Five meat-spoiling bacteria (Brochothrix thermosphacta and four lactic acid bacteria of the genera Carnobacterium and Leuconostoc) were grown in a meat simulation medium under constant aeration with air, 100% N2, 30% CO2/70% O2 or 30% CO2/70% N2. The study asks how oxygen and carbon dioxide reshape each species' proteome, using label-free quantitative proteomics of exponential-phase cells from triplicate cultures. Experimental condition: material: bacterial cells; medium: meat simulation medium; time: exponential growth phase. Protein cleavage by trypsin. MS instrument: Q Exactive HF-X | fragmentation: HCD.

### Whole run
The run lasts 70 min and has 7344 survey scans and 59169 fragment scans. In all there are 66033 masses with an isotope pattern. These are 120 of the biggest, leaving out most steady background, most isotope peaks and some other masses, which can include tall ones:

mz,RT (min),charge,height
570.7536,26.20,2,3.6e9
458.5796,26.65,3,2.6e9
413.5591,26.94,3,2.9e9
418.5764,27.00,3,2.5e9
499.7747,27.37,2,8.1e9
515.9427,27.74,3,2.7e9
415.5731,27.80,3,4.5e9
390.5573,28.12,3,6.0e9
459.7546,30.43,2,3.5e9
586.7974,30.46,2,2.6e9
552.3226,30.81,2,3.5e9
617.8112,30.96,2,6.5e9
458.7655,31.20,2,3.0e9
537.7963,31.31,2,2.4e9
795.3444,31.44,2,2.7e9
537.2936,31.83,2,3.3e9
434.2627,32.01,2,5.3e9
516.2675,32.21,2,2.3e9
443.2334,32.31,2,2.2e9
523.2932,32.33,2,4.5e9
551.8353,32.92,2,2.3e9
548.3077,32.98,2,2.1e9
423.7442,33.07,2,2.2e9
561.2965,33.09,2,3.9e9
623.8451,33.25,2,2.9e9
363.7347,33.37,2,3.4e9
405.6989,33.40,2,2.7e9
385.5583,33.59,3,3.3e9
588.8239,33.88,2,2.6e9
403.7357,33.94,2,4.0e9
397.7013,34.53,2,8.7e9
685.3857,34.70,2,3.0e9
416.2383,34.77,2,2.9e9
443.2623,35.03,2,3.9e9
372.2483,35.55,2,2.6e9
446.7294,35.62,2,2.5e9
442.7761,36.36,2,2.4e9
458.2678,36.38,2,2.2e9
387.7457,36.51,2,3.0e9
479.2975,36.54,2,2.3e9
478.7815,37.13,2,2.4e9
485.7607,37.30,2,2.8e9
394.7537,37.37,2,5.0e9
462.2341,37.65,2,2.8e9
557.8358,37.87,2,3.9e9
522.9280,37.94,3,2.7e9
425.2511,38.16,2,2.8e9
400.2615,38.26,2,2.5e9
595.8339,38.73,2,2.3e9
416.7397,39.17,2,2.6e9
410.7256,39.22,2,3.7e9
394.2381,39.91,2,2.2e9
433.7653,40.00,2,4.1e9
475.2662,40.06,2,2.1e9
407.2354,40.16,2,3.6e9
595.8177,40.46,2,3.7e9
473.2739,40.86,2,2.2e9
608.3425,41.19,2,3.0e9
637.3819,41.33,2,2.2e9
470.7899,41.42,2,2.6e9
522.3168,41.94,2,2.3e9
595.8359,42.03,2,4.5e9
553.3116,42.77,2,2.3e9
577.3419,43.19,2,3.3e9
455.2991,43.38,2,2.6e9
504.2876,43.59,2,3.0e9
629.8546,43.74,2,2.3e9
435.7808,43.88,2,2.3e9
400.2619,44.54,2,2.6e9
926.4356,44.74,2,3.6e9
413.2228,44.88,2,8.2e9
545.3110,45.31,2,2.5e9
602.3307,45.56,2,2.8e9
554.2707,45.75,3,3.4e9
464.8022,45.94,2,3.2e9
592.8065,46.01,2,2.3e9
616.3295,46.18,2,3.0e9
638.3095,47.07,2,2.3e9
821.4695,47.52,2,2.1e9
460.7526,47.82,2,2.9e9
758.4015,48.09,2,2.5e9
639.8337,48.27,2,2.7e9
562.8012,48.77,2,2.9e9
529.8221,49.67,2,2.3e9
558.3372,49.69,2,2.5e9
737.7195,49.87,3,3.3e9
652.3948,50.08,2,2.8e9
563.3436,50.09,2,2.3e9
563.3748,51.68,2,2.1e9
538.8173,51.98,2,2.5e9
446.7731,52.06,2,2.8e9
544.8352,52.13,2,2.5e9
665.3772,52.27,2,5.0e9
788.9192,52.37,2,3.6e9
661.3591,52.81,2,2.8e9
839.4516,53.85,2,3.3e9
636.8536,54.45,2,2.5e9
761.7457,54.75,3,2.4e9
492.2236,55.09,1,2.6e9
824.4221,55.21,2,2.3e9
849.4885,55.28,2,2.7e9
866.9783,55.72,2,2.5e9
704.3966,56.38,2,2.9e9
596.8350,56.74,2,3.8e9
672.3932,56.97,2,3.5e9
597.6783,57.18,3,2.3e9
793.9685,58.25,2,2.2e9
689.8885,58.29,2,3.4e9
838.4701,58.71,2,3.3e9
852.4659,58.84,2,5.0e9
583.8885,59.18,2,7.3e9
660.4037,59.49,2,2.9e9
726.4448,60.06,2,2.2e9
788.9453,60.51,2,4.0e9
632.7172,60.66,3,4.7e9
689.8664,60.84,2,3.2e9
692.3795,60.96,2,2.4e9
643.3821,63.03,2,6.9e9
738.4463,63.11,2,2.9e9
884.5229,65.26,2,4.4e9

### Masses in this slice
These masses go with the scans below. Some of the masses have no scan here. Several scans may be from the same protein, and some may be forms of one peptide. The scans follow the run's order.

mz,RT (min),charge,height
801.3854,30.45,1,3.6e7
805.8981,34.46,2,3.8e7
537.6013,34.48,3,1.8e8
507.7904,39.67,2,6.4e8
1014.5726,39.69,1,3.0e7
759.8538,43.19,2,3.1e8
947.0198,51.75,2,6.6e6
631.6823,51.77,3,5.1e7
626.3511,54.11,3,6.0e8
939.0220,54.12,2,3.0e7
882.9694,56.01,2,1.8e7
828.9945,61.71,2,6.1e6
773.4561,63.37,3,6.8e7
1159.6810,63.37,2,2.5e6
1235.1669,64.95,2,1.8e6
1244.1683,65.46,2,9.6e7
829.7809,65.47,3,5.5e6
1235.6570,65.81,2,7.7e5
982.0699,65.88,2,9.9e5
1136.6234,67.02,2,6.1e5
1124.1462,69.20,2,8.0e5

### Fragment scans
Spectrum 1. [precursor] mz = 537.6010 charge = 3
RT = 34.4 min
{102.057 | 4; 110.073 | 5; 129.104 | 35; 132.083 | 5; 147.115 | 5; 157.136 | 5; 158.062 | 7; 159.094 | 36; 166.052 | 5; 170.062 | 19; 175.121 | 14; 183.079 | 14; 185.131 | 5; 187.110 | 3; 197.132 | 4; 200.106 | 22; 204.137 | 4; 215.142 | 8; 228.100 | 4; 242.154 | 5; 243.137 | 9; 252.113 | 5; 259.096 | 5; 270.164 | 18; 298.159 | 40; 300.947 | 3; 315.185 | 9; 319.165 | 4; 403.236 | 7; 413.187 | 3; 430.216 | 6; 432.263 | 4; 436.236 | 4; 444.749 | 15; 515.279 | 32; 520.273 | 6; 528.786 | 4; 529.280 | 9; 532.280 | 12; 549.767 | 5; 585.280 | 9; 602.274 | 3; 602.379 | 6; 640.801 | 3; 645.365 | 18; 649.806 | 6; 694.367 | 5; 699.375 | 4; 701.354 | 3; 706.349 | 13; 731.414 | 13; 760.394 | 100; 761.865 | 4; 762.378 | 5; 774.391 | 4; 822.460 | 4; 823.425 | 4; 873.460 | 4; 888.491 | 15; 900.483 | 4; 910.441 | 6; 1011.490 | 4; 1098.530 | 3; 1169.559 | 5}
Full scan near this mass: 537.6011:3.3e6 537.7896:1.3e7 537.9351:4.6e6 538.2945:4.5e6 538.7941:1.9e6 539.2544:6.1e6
Best candidate: AQLEASTSEFDREK
Estimated confidence: 99%
Could also be: none found
Assigned peaks:
ion	m/z
y1-H2O+	129.104
b2+	200.106
b2-NH3+	183.079
y12++	706.349
y4-H2O+	529.280
y10++	585.280
y7+	910.441
y11++	649.806
y10+	1169.559
y9++	549.767
y5+	694.367
y1+	147.115
y13-NH3++	761.865
y3+	432.263
y8+	1011.490
immonium E	102.057
y11-H2O++	640.801
y9+	1098.530
b7+	701.354

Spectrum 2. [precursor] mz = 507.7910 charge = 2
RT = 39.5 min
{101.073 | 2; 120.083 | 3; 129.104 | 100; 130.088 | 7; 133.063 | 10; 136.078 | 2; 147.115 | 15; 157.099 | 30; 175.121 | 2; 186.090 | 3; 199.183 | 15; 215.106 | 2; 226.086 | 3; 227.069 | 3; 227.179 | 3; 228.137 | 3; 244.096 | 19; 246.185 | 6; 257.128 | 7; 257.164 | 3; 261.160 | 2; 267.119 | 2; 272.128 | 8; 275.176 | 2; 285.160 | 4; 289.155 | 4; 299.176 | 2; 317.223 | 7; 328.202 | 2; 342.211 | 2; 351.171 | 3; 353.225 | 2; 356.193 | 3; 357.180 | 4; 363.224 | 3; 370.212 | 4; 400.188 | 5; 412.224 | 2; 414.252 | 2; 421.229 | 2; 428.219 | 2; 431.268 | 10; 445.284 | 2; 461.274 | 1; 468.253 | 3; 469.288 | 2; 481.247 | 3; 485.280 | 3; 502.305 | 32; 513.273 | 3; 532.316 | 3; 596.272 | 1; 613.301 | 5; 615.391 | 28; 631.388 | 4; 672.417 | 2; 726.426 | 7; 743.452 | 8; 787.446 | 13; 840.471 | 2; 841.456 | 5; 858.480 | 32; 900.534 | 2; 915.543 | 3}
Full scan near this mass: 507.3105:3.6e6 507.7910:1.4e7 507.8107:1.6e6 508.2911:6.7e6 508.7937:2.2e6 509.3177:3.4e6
Best candidate: GVDQLANAVK
Estimated confidence: 99%
Could also be: none found
Assigned peaks:
ion	m/z
a2+	129.104
y8+	858.480
y5+	502.305
b2+	157.099
y6+	615.391
int DQ	244.096
y1+	147.115
y4+	431.268
b3+	272.128
y7+	743.452
y7-NH3+	726.426
y1-NH3+	130.088
int ANA	257.128
y3+	317.223
y2+	246.185
y8-NH3+	841.456
b4+	400.188
int NAV	285.160
int LANA	370.212
int DQL	357.180
int AN	186.090
y5-NH3+	485.280
b5+	513.273
int LAN	299.176
immonium Q	101.073
y8-H2O+	840.471
y8-NH3++	421.229
int VD	215.106
int DQLA	428.219

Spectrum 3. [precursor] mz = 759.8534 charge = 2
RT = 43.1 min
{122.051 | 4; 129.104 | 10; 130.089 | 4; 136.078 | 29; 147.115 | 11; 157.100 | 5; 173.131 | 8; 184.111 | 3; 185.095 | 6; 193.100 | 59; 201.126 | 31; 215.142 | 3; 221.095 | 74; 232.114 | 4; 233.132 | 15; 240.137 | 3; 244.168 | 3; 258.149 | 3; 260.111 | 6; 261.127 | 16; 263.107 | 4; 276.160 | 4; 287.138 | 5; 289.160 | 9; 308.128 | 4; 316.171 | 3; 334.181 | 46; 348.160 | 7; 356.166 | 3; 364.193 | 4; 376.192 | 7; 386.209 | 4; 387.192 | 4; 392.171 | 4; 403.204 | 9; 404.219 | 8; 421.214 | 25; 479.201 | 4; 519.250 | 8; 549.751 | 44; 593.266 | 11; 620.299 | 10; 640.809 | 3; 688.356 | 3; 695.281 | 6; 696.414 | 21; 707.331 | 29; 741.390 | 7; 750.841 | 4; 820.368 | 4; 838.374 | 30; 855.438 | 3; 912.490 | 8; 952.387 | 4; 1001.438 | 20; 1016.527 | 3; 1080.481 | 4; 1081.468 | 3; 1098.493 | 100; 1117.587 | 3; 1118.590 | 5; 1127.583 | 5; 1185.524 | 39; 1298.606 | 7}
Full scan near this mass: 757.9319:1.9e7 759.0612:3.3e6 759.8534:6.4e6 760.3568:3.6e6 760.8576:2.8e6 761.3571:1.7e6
Best candidate: GYLSPYMSTDQEK
Estimated confidence: 99%
Could also be: none found
Assigned peaks:
ion	m/z
y9+	1098.493
b2+	221.095
a2+	193.100
b3+	334.181
y9++	549.751
y10+	1185.524
int LS	201.126
y7+	838.374
immonium Y	136.078
y6+	707.331
b4+	421.214
y8+	1001.438
int PY	261.127
int PY-CO	233.132
y10++	593.266
y1+	147.115
y1-H2O+	129.104
y5+	620.299
b4-H2O+	403.204
y4+	519.250
int LS-CO	173.131
y3+	404.219
int SPY	348.160
y11+	1298.606
int SP	185.095
int PYMSTD	695.281
int SP-CO	157.100
y1-NH3+	130.089
y3-NH3+	387.192
y9-H2O+	1080.481
y2+	276.160
int PYM	392.171
int SPYM	479.201
y7-H2O+	820.368
y3-H2O+	386.209
int YLS	364.193
y2-H2O+	258.149
y9-NH3+	1081.468
y11-H2O++	640.809
b3-H2O+	316.171

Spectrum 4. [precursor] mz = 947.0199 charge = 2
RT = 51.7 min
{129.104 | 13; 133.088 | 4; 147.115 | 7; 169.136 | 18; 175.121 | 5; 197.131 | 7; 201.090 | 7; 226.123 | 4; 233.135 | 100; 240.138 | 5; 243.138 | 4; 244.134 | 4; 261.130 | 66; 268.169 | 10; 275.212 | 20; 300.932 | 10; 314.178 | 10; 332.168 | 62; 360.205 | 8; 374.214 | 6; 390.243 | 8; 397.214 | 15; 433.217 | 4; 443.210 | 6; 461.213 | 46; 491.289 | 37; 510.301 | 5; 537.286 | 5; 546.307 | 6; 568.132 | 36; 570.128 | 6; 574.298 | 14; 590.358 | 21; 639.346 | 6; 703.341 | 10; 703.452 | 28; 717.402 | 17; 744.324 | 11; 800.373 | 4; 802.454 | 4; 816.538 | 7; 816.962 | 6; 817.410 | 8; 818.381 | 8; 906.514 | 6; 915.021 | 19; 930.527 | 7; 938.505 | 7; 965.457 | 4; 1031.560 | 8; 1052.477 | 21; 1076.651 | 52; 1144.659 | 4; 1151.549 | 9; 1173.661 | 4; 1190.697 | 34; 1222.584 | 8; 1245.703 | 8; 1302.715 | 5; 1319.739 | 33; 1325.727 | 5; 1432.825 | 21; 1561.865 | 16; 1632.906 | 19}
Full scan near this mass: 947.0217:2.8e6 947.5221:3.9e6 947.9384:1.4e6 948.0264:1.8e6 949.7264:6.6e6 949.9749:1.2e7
Best candidate: M[Oxidation]IAELENPYILVTDKK
Estimated confidence: 99%
Could also be: none found
Assigned peaks:
ion	m/z
a2+	233.135
b2+	261.130
b3+	332.168
y9+	1076.651
b4+	461.213
y4+	491.289
y10+	1190.697
y11+	1319.739
y12+	1432.825
y5+	590.358
y2+	275.212
y14+	1632.906
prec-CH4SO++	915.021
y13+	1561.865
b4-CH4SO+	397.214
b5+	574.298
y1-H2O+	129.104
int IAE	314.178
b6+	703.341
b3-CH4SO+	268.169
y3+	390.243
int AE	201.090
y7+	816.538
prec-NH3++	938.505
b2-CH4SO+	197.131
y1+	147.115
b6-CH4SO+	639.346
y14++	816.962
a5+	546.307
int PYI	374.214
b5-CH4SO+	510.301
y11-NH3+	1302.715
a4+	433.217
int EL	243.138
y10-NH3+	1173.661
int DK	244.134

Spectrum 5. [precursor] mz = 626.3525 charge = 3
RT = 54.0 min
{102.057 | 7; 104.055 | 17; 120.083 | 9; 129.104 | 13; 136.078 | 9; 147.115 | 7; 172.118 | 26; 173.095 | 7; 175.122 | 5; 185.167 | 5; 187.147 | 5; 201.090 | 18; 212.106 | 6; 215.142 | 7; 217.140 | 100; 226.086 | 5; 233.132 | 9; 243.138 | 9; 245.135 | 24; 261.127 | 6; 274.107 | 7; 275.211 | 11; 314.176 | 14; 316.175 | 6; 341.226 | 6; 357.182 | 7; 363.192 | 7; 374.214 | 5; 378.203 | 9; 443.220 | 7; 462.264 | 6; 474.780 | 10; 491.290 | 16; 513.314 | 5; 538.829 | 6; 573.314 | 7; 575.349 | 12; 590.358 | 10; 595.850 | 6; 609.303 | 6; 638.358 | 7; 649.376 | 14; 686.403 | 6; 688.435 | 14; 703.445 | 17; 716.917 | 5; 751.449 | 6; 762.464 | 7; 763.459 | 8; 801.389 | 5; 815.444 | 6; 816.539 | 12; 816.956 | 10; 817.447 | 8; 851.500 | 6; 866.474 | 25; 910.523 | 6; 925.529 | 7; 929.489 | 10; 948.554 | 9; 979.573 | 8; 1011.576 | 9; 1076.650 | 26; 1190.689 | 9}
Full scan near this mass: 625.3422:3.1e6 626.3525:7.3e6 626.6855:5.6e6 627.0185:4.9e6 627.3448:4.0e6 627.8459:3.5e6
Compared with scan 4, this peptide measures about 15.99 Da lighter. Shared peaks include scan 4's y1+, y2+, y4+, y5+, y9+, y10+ and y14++. Moved by the same mass: scan 4's b2+ to 245.135, b3+ to 316.175.
Best candidate: MIAELENPYILVTDKK
Estimated confidence: 99%
Could also be: none found
Assigned peaks:
ion	m/z
a2+	217.140
y9+	1076.650
b2+	245.135
int AE	201.090
immonium M	104.055
y6+	703.445
y4+	491.290
int IAE	314.176
y1-H2O+	129.104
y2+	275.211
y14++	816.956
y5+	590.358
immonium Y	136.078
int EL	243.138
int PY-CO	233.132
y10+	1190.689
int LEN	357.182
int EL-CO	215.142
immonium E	102.057
int AE-CO	173.095
int AELE	443.220
y1+	147.115
int PY	261.127
int NP	212.106
y10++	595.850
b3+	316.175
y9++	538.829
y12++	716.917
b7+	801.389
int PYI	374.214

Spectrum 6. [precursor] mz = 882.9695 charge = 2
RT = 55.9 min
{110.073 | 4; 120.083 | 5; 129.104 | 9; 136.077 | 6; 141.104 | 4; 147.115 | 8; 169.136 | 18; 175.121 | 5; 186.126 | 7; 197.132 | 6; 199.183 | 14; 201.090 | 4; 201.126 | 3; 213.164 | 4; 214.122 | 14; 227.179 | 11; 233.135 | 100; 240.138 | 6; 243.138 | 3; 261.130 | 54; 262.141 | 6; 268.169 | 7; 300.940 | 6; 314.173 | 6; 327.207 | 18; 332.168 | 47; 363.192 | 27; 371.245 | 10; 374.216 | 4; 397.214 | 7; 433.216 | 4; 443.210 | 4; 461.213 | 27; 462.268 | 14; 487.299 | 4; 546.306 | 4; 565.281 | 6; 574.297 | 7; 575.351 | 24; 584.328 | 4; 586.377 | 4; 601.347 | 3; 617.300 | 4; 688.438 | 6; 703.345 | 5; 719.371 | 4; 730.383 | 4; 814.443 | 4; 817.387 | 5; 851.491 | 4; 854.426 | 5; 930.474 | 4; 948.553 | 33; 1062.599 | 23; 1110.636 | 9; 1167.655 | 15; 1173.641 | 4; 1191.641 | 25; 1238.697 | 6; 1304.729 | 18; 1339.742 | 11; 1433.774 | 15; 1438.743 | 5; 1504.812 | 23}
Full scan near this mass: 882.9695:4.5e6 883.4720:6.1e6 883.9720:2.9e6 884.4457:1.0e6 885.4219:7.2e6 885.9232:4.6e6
Relative to scan 4, this peptide measures about 128.10 Da lighter. Shared peaks include that scan's b2+, b3+, b4+, b5+, b6+ and y1+. Shifted by that mass: that scan's y3+ to 262.141 (y2+ here), y4+ to 363.192 (y3+ here), y7+ to 688.438 (y6+ here), y9+ to 948.553 (y8+ here), y10+ to 1062.599 (y9+ here).
Best candidate: M[Oxidation]IAELENPYILVTDK
Estimated confidence: 99%
Could also be: none found
Assigned peaks:
ion	m/z
a2+	233.135
b2+	261.130
b3+	332.168
y8+	948.553
b4+	461.213
y3+	363.192
y10+	1191.641
y5+	575.351
y9+	1062.599
y13+	1504.812
y11+	1304.729
y12+	1433.774
int IL-CO	199.183
int IL	227.179
y1-H2O+	129.104
y1+	147.115
b5+	574.297
b4-CH4SO+	397.214
b3-CH4SO+	268.169
int IAE	314.173
y6+	688.438
b2-CH4SO+	197.132
immonium Y	136.077
y2+	262.141
b7+	817.387
b6+	703.345
int AE	201.090
a5+	546.306
int PYIL	487.299
y10-H2O+	1173.641
int LV	213.164
y7+	851.491
a4+	433.216
int VT	201.126
int EL	243.138
Probable second peptide in the scan: NVLVTAGPTIEAIDPVR, charge 2, m/z 883.01; its peaks: y1+ 175.121, b2+ 214.122, b3+ 327.207, y3+ 371.245, y10+ 1110.636, y11+ 1167.655, y12+ 1238.697, y13+ 1339.742

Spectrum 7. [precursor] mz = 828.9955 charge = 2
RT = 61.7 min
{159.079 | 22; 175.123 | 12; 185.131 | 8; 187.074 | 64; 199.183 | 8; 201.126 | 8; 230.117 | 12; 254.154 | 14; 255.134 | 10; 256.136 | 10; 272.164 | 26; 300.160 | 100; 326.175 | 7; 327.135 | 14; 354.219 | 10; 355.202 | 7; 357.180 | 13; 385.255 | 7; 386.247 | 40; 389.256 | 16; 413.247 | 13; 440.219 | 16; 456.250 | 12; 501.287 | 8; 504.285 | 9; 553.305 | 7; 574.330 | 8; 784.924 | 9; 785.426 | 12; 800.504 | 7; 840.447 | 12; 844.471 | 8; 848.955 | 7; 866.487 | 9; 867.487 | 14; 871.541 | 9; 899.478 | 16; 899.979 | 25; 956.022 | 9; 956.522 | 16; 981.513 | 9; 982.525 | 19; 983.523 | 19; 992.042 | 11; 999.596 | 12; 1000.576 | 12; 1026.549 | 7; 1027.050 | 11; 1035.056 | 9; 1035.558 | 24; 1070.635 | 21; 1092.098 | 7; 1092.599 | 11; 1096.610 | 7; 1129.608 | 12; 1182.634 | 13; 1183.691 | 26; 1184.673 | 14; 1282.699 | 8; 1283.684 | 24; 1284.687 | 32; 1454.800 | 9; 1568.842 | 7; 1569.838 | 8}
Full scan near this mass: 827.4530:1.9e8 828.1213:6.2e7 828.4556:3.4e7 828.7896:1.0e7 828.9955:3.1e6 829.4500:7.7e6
Best candidate: TTATVLAQALIQEGLK
Estimated confidence: 85%
Could also be: none found
Assigned peaks:
ion	m/z
y11+	1183.691
y10+	1070.635
b4-H2O+	357.180
y9+	999.596
b5-H2O+	456.250
b9-NH3+	840.447
b3-H2O+	256.136
y8+	871.541
y5+	574.330
y7+	800.504

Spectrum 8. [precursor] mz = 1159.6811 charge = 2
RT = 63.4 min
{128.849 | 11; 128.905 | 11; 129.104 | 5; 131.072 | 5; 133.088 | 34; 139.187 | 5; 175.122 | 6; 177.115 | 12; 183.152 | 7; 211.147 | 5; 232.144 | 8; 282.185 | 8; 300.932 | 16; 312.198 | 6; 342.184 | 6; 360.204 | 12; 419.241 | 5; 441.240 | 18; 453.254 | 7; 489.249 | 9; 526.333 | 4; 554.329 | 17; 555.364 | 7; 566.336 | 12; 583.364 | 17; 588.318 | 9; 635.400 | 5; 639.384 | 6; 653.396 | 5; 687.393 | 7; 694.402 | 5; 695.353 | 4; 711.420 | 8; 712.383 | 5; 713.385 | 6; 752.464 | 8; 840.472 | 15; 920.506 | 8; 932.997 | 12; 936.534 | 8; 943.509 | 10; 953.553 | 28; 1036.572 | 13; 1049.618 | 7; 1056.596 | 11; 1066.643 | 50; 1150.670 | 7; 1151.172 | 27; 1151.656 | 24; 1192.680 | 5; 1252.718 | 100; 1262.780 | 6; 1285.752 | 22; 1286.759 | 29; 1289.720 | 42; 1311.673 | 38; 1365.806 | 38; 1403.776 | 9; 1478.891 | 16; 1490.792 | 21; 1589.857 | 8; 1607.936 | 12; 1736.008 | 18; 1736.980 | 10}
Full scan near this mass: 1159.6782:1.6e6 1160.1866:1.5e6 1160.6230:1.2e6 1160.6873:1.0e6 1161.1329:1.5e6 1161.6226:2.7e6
Best candidate: KINNIQEILPVLQQVVEQGR
Estimated confidence: 99%
Could also be: none found
Assigned peaks:
ion	m/z
y11+	1252.718
b9+	1066.643
y12+	1365.806
b8+	953.553
prec-NH3++	1151.172
y15+	1736.008
b5+	583.364
y13+	1478.891
b7+	840.472
y3+	360.204
y14+	1607.936
b5-NH3+	566.336
y9+	1056.596
y8+	943.509
y4+	489.249
y5+	588.318
b8-NH3+	936.534
b13++	752.464
b6+	711.420
y2+	232.144
b4-NH3+	453.254
b9-NH3+	1049.618
int LP-CO	183.152
prec-H2O++	1150.670
y6+	687.393
int INN	342.184
y1+	175.122
b6-NH3+	694.402
int LP	211.147

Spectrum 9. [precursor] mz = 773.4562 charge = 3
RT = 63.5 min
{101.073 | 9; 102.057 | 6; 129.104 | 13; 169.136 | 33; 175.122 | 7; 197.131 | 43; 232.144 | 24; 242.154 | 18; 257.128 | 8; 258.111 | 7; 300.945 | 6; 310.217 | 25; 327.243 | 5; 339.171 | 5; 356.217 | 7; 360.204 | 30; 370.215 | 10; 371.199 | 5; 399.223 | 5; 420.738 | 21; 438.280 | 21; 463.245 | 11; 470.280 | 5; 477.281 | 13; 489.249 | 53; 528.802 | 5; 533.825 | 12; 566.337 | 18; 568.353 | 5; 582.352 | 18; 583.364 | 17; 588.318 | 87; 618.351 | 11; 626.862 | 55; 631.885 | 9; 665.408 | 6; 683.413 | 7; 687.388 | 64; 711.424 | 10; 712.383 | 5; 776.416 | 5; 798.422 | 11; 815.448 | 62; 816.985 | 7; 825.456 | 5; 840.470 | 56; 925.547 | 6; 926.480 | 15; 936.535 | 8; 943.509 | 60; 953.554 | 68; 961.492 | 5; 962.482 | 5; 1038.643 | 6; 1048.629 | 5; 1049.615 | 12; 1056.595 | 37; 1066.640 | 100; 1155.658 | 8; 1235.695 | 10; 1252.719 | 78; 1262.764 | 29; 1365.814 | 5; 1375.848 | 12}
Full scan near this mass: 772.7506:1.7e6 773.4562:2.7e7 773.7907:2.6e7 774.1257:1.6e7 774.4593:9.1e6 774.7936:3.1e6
The same neutral mass as scan 8, at another charge and at about the same time. Shared peaks include that scan's y3+, y4+, y5+, y6+, y8+, y9+, y11+ and y12+.
Best candidate: KINNIQEILPVLQQVVEQGR
Estimated confidence: 99%
Could also be: none found
Assigned peaks:
ion	m/z
b9+	1066.640
y5+	588.318
y11+	1252.719
b8+	953.554
y6+	687.388
y7+	815.448
y8+	943.509
b7+	840.470
y11++	626.862
y4+	489.249
int PV	197.131
y9+	1056.595
int PV-CO	169.136
y3+	360.204
b11+	1262.764
int LPV	310.217
y2+	232.144
b7++	420.738
int PVLQ	438.280
b5-NH3+	566.337
int IQ	242.154
b10++	582.352
b5+	583.364
y8-NH3+	926.480
b8++	477.281
b9++	533.825
b9-NH3+	1049.615
b12+	1375.848
y7-NH3+	798.422
y11-NH3++	618.351
int LQQ	370.215
b6+	711.424
y11-NH3+	1235.695
immonium Q	101.073
b11++	631.885
y10+	1155.658
b8-NH3+	936.535
int QQ	257.128
b6++	356.217
int QE	258.111
y1+	175.122
a9+	1038.643
int PVLQQV	665.408
immonium E	102.057
int IQE	371.199
y12+	1365.814
y7-H2O++	399.223
b4+	470.280
b9-H2O+	1048.629
y9++	528.802

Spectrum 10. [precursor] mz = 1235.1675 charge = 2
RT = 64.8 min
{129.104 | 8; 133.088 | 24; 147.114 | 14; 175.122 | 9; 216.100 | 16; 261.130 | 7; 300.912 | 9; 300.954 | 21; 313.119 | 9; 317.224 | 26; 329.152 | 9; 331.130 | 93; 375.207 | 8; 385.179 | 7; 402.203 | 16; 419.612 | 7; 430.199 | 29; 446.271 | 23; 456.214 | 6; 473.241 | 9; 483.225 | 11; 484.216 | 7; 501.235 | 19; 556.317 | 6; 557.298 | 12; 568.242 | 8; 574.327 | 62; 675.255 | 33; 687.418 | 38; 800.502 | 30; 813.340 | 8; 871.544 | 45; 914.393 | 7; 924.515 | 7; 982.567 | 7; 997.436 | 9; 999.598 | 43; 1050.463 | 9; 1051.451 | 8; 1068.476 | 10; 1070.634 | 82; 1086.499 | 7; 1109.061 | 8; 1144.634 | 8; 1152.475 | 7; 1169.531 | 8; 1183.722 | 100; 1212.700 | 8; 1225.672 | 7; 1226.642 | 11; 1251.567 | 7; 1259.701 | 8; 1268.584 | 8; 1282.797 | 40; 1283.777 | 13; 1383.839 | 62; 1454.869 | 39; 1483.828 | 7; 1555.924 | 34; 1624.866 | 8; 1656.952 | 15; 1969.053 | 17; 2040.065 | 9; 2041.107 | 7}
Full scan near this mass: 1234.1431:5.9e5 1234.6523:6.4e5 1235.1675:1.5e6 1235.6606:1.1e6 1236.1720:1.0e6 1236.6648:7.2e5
Best candidate: TNDVAGD[Dehydrated]GTTTATVLAQALIQEGLK
Estimated confidence: 45%
Could also be: TNDVAGDGT[Dehydrated]TTATVLAQALIQEGLK 40%
These differ only in where the modification sits.
Assigned peaks, assuming the first:
ion	m/z
y11+	1183.722
b3+	331.130
y10+	1070.634
y13+	1383.839
y5+	574.327
y8+	871.544
y9+	999.598
y12+	1282.797
y14+	1454.869
y6+	687.418
y15+	1555.924
y7+	800.502
b4+	430.199
y3+	317.224
y4+	446.271
b5+	501.235
y20+	1969.053
a4+	402.203
b2+	216.100
y16+	1656.952
y1+	147.114
y5-NH3+	557.298
b5-H2O+	483.225
prec-NH3++	1226.642
b12-H2O+	1068.476
a5+	473.241
b11-H2O+	997.436
int NDV	329.152
b3-H2O+	313.119
b14-H2O+	1268.584
y1-H2O+	129.104
b9+	813.340
b13-H2O+	1169.531
y9-NH3+	982.567
b10+	914.393
b5-NH3+	484.216
b12+	1086.499
y5-H2O+	556.317

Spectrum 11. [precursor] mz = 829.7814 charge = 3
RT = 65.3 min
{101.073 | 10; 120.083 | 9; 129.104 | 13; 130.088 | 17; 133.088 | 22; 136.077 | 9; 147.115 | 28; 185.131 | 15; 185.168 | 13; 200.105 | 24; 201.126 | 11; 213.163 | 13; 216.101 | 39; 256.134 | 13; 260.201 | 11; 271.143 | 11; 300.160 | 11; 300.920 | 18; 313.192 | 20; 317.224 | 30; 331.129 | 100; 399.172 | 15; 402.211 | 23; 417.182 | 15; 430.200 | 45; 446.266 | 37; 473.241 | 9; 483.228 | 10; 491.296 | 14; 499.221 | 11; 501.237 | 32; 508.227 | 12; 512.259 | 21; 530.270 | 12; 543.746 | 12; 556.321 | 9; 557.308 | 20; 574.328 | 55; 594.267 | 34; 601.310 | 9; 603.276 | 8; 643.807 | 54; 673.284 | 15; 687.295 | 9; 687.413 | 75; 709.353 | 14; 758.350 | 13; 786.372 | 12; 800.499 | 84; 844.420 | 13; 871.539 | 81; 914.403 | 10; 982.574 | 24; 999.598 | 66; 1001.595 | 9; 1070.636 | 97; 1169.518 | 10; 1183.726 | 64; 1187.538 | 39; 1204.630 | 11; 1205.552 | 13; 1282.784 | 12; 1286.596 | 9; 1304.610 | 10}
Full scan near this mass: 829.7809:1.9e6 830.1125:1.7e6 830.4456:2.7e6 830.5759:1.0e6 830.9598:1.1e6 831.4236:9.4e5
Against scan 7, this peptide measures about 830.35 Da heavier. The peaks in common include scan 7's y5+, y7+, y8+, y9+ and y10+.
Best candidate: TNDVAGDGTTTATVLAQALIQEGLK
Estimated confidence: 99%
Could also be: none found
Assigned peaks:
ion	m/z
b3+	331.129
y10+	1070.636
y7+	800.499
y8+	871.539
y6+	687.413
y9+	999.598
y11+	1183.726
y5+	574.328
b4+	430.200
b2+	216.101
b13-H2O+	1187.538
y4+	446.266
b5+	501.237
y3+	317.224
y1+	147.115
int AQ	200.105
y9-NH3+	982.574
int LAQ	313.192
y1-NH3+	130.088
b7+	673.284
int LA	185.131
y9-H2O++	491.296
b13+	1205.552
y1-H2O+	129.104
int VL	213.163
int VL-CO	185.168
y12+	1282.784
int AQA	271.143
y2+	260.201
int TV	201.126
int EGL	300.160
b10-H2O+	914.403
b14+	1304.610
b5-H2O+	483.228
immonium Q	101.073
b14-H2O+	1286.596
a5+	473.241
y5-H2O+	556.321

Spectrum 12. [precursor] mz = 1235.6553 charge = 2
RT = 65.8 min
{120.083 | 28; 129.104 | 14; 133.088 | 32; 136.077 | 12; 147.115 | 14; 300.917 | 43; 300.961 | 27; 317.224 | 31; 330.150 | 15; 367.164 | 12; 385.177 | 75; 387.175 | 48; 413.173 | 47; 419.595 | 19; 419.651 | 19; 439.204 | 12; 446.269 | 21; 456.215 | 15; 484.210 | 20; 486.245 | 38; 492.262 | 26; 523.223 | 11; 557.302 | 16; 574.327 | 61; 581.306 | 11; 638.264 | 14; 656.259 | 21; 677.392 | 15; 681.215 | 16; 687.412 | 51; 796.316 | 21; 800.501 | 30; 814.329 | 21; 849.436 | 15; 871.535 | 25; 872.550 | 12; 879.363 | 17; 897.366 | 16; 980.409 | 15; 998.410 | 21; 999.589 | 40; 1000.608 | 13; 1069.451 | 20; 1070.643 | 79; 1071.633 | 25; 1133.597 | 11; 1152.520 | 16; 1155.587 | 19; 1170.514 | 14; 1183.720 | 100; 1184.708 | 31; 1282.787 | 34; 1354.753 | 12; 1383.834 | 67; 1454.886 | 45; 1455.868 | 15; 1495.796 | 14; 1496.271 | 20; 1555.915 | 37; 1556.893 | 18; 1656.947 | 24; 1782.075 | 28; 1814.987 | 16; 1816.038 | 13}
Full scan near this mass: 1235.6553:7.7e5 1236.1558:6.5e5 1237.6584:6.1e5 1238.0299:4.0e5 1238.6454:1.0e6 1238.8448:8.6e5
Compared with scan 11, the neutral mass is about 17.03 Da lighter. The peaks in common include scan 11's y5+, y6+, y7+, y8+, y9+, y10+, y11+ and y12+. Moved by the same mass: scan 11's b4+ to 413.173, b5+ to 484.210, b7+ to 656.259.
Best candidate: TN[Ammonia-loss]DVAGDGTTTATVLAQALIQEGLK
Estimated confidence: 70%
Could also be: none found
Assigned peaks:
ion	m/z
y11+	1183.720
y10+	1070.643
a4+	385.177
y13+	1383.834
y5+	574.327
y6+	687.412
b4+	413.173
y14+	1454.886
y9+	999.589
y15+	1555.915
y12+	1282.787
y3+	317.224
y7+	800.501
y8+	871.535
y16+	1656.947
b7+	656.259
b9-H2O+	796.316
b9+	814.329
b11-H2O+	998.410
y4+	446.269
b5+	484.210
b12-H2O+	1069.451
y5-NH3+	557.302
b10-H2O+	897.366
a5+	456.215
y1-H2O+	129.104
b13-H2O+	1170.514
y1+	147.115
b6-H2O+	523.223

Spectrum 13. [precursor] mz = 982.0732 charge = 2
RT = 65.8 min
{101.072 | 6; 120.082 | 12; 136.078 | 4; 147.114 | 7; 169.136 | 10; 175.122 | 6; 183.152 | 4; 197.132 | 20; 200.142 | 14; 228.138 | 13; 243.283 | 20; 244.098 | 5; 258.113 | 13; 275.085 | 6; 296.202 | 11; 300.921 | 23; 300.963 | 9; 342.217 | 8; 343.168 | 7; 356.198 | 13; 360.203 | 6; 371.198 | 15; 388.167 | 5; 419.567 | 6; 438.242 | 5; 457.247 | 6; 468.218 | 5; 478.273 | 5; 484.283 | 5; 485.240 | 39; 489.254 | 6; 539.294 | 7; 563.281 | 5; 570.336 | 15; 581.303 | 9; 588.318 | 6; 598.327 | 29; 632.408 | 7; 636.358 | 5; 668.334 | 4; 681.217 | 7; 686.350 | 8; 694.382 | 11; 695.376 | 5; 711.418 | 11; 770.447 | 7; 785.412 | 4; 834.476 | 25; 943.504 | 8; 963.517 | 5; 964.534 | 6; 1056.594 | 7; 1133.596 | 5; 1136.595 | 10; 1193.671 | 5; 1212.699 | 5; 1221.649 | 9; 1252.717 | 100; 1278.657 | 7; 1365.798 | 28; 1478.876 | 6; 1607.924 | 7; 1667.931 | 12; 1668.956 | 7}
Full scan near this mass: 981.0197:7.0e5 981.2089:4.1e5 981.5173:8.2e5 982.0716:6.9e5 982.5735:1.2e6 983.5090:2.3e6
Relative to scan 9, the neutral mass is about 355.21 Da lighter. Recurring here: scan 9's y1+, y3+, y4+, y5+, y8+, y9+, y11+ and y12+. Moved by the same mass: scan 9's b8+ to 598.327 (b5+ here), b9+ to 711.418 (b6+ here).
Best candidate: NIQEILPVLQQVVEQGR
Estimated confidence: 99%
Could also be: none found
Assigned peaks:
ion	m/z
y11+	1252.717
b4+	485.240
b5+	598.327
y12+	1365.798
int PV	197.132
a5+	570.336
int IQE	371.198
a2+	200.142
int QE	258.113
b3+	356.198
b2+	228.138
b6+	711.418
b6-NH3+	694.382
int PV-CO	169.136
b5-NH3+	581.303
y8+	943.504
y14+	1607.924
y9+	1056.594
a4+	457.247
immonium Q	101.072
y3+	360.203
y1+	175.122
y13+	1478.876
y5+	588.318
y4+	489.254
int IQEI	484.283
b4-NH3+	468.218

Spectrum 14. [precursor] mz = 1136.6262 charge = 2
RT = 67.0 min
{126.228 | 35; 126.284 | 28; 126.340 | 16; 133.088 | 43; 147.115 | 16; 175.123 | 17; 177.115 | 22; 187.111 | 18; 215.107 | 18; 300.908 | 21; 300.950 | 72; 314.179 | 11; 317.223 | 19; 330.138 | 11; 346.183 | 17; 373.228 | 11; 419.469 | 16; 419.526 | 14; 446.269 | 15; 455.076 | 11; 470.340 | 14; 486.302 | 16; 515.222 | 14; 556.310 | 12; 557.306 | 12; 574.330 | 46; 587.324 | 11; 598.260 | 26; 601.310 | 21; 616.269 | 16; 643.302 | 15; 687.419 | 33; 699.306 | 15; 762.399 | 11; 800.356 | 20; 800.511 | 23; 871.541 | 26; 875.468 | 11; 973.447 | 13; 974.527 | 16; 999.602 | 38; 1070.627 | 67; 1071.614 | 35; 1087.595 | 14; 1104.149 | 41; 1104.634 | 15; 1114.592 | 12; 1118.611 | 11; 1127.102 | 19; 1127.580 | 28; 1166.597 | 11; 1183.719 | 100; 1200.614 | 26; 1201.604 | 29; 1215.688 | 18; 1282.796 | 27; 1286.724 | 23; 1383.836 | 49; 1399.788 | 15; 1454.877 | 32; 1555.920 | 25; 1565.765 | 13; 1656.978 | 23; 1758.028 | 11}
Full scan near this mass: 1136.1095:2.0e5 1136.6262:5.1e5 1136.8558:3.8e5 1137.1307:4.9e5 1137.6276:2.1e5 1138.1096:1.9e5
Relative to scan 11, this peptide measures about 215.08 Da lighter. The peaks in common include scan 11's y5+, y6+, y7+, y8+, y9+, y10+, y11+ and y12+.
Best candidate: DVAGDGTTTATVLAQALIQEGLK
Estimated confidence: 99%
Could also be: none found
Assigned peaks:
ion	m/z
y11+	1183.719
y10+	1070.627
y13+	1383.836
y5+	574.330
y9+	999.602
y6+	687.419
y14+	1454.877
y12+	1282.796
b7-H2O+	598.260
y8+	871.541
y15+	1555.920
y7+	800.511
y16+	1656.978
b9-H2O+	800.356
y3+	317.223
a2+	187.111
b2+	215.107
b7+	616.269
y1+	147.115
y4+	446.269
b8-H2O+	699.306
b6+	515.222
y5-NH3+	557.306
y5-H2O+	556.310
y17+	1758.028

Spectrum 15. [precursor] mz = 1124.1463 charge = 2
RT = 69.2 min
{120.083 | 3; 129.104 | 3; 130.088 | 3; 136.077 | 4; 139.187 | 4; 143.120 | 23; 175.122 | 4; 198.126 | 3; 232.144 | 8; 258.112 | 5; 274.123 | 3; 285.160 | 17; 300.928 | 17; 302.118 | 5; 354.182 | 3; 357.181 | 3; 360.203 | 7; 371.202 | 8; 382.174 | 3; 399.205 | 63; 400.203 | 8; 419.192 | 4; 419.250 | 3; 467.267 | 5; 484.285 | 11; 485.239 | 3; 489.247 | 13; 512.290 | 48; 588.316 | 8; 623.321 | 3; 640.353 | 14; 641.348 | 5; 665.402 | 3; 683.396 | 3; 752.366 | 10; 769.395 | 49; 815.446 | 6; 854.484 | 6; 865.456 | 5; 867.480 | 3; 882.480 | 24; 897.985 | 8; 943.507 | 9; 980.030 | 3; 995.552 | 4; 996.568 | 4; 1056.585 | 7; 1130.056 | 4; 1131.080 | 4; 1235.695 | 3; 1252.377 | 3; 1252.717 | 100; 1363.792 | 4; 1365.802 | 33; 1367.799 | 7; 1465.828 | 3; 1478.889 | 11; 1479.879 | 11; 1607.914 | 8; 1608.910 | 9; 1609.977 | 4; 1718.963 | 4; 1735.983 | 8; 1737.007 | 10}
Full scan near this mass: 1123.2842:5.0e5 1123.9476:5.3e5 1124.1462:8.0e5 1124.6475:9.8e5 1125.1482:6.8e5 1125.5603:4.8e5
Relative to scan 9, the neutral mass is about 71.07 Da lighter. Recurring here: scan 9's y3+, y4+, y5+, y7+, y8+, y9+, y11+ and y12+. Moved by the same mass: scan 9's b4+ to 399.205 (b3+ here), b5+ to 512.290 (b4+ here), b6+ to 640.353 (b5+ here), b7+ to 769.395 (b6+ here), b8+ to 882.480 (b7+ here).
Best candidate: [Carbamidomethyl]-INNIQEILPVLQQVVEQGR
Estimated confidence: 75%
Could also be: none found
Assigned peaks:
ion	m/z
y11+	1252.717
b3+	399.205
b6+	769.395
b4+	512.290
y12+	1365.802
b7+	882.480
a1+	143.120
b2+	285.160
b5+	640.353
y4+	489.247
int IQEI	484.285
y13+ isotope	1479.879
y13+	1478.889
b6-NH3+	752.366
y8+	943.507
y5+	588.316
y2+	232.144
y15+	1735.983
y9+	1056.585
y3+	360.203
y7+	815.446
a7+	854.484
b7-NH3+	865.456
int QE	258.112
y15-NH3+	1718.963
y1+	175.122
int NIQE	485.239
b5-NH3+	623.321
y11-NH3+	1235.695
int VEQ	357.181
int PVLQQV	665.402
b3-NH3+	382.174

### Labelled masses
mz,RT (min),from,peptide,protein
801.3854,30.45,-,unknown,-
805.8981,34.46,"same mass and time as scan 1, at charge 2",AQLEASTSEFDREK,groL
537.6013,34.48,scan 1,AQLEASTSEFDREK,groL
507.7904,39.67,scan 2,GVDQLANAVK,groL
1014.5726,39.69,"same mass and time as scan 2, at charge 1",GVDQLANAVK,groL
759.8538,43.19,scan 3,GYLSPYMSTDQEK,groL
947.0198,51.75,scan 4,M[Oxidation]IAELENPYILVTDKK,groL
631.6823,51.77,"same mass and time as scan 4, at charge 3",M[Oxidation]IAELENPYILVTDKK,groL
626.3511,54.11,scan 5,MIAELENPYILVTDKK,groL
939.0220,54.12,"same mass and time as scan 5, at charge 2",MIAELENPYILVTDKK,groL
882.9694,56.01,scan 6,M[Oxidation]IAELENPYILVTDK,groL
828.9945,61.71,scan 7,TTATVLAQALIQEGLK,groL
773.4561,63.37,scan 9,KINNIQEILPVLQQVVEQGR,groL
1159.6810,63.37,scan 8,KINNIQEILPVLQQVVEQGR,groL
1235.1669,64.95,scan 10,TNDVAGD[Dehydrated]GTTTATVLAQALIQEGLK (site uncertain),groL
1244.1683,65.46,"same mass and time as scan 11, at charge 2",TNDVAGDGTTTATVLAQALIQEGLK,groL
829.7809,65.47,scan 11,TNDVAGDGTTTATVLAQALIQEGLK,groL
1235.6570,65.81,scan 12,TN[Ammonia-loss]DVAGDGTTTATVLAQALIQEGLK (uncertain),"groL, if the peptide is right"
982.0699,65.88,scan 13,NIQEILPVLQQVVEQGR,groL
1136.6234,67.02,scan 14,DVAGDGTTTATVLAQALIQEGLK,groL
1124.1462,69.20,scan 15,[Carbamidomethyl]-INNIQEILPVLQQVVEQGR (uncertain),"groL, if the peptide is right"

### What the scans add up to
- Scans 1, 2, 3, 4, 5, 6, 7, 8, 9, 10, 11, 13 and 14: 10 peptides of Chaperonin GroEL (groL, A0A1D2LTB7). These scans cover residues 18-27, 80-104, 196-243 and 349-362 of its 542 residues. Scans 12 and 15 may belong here too.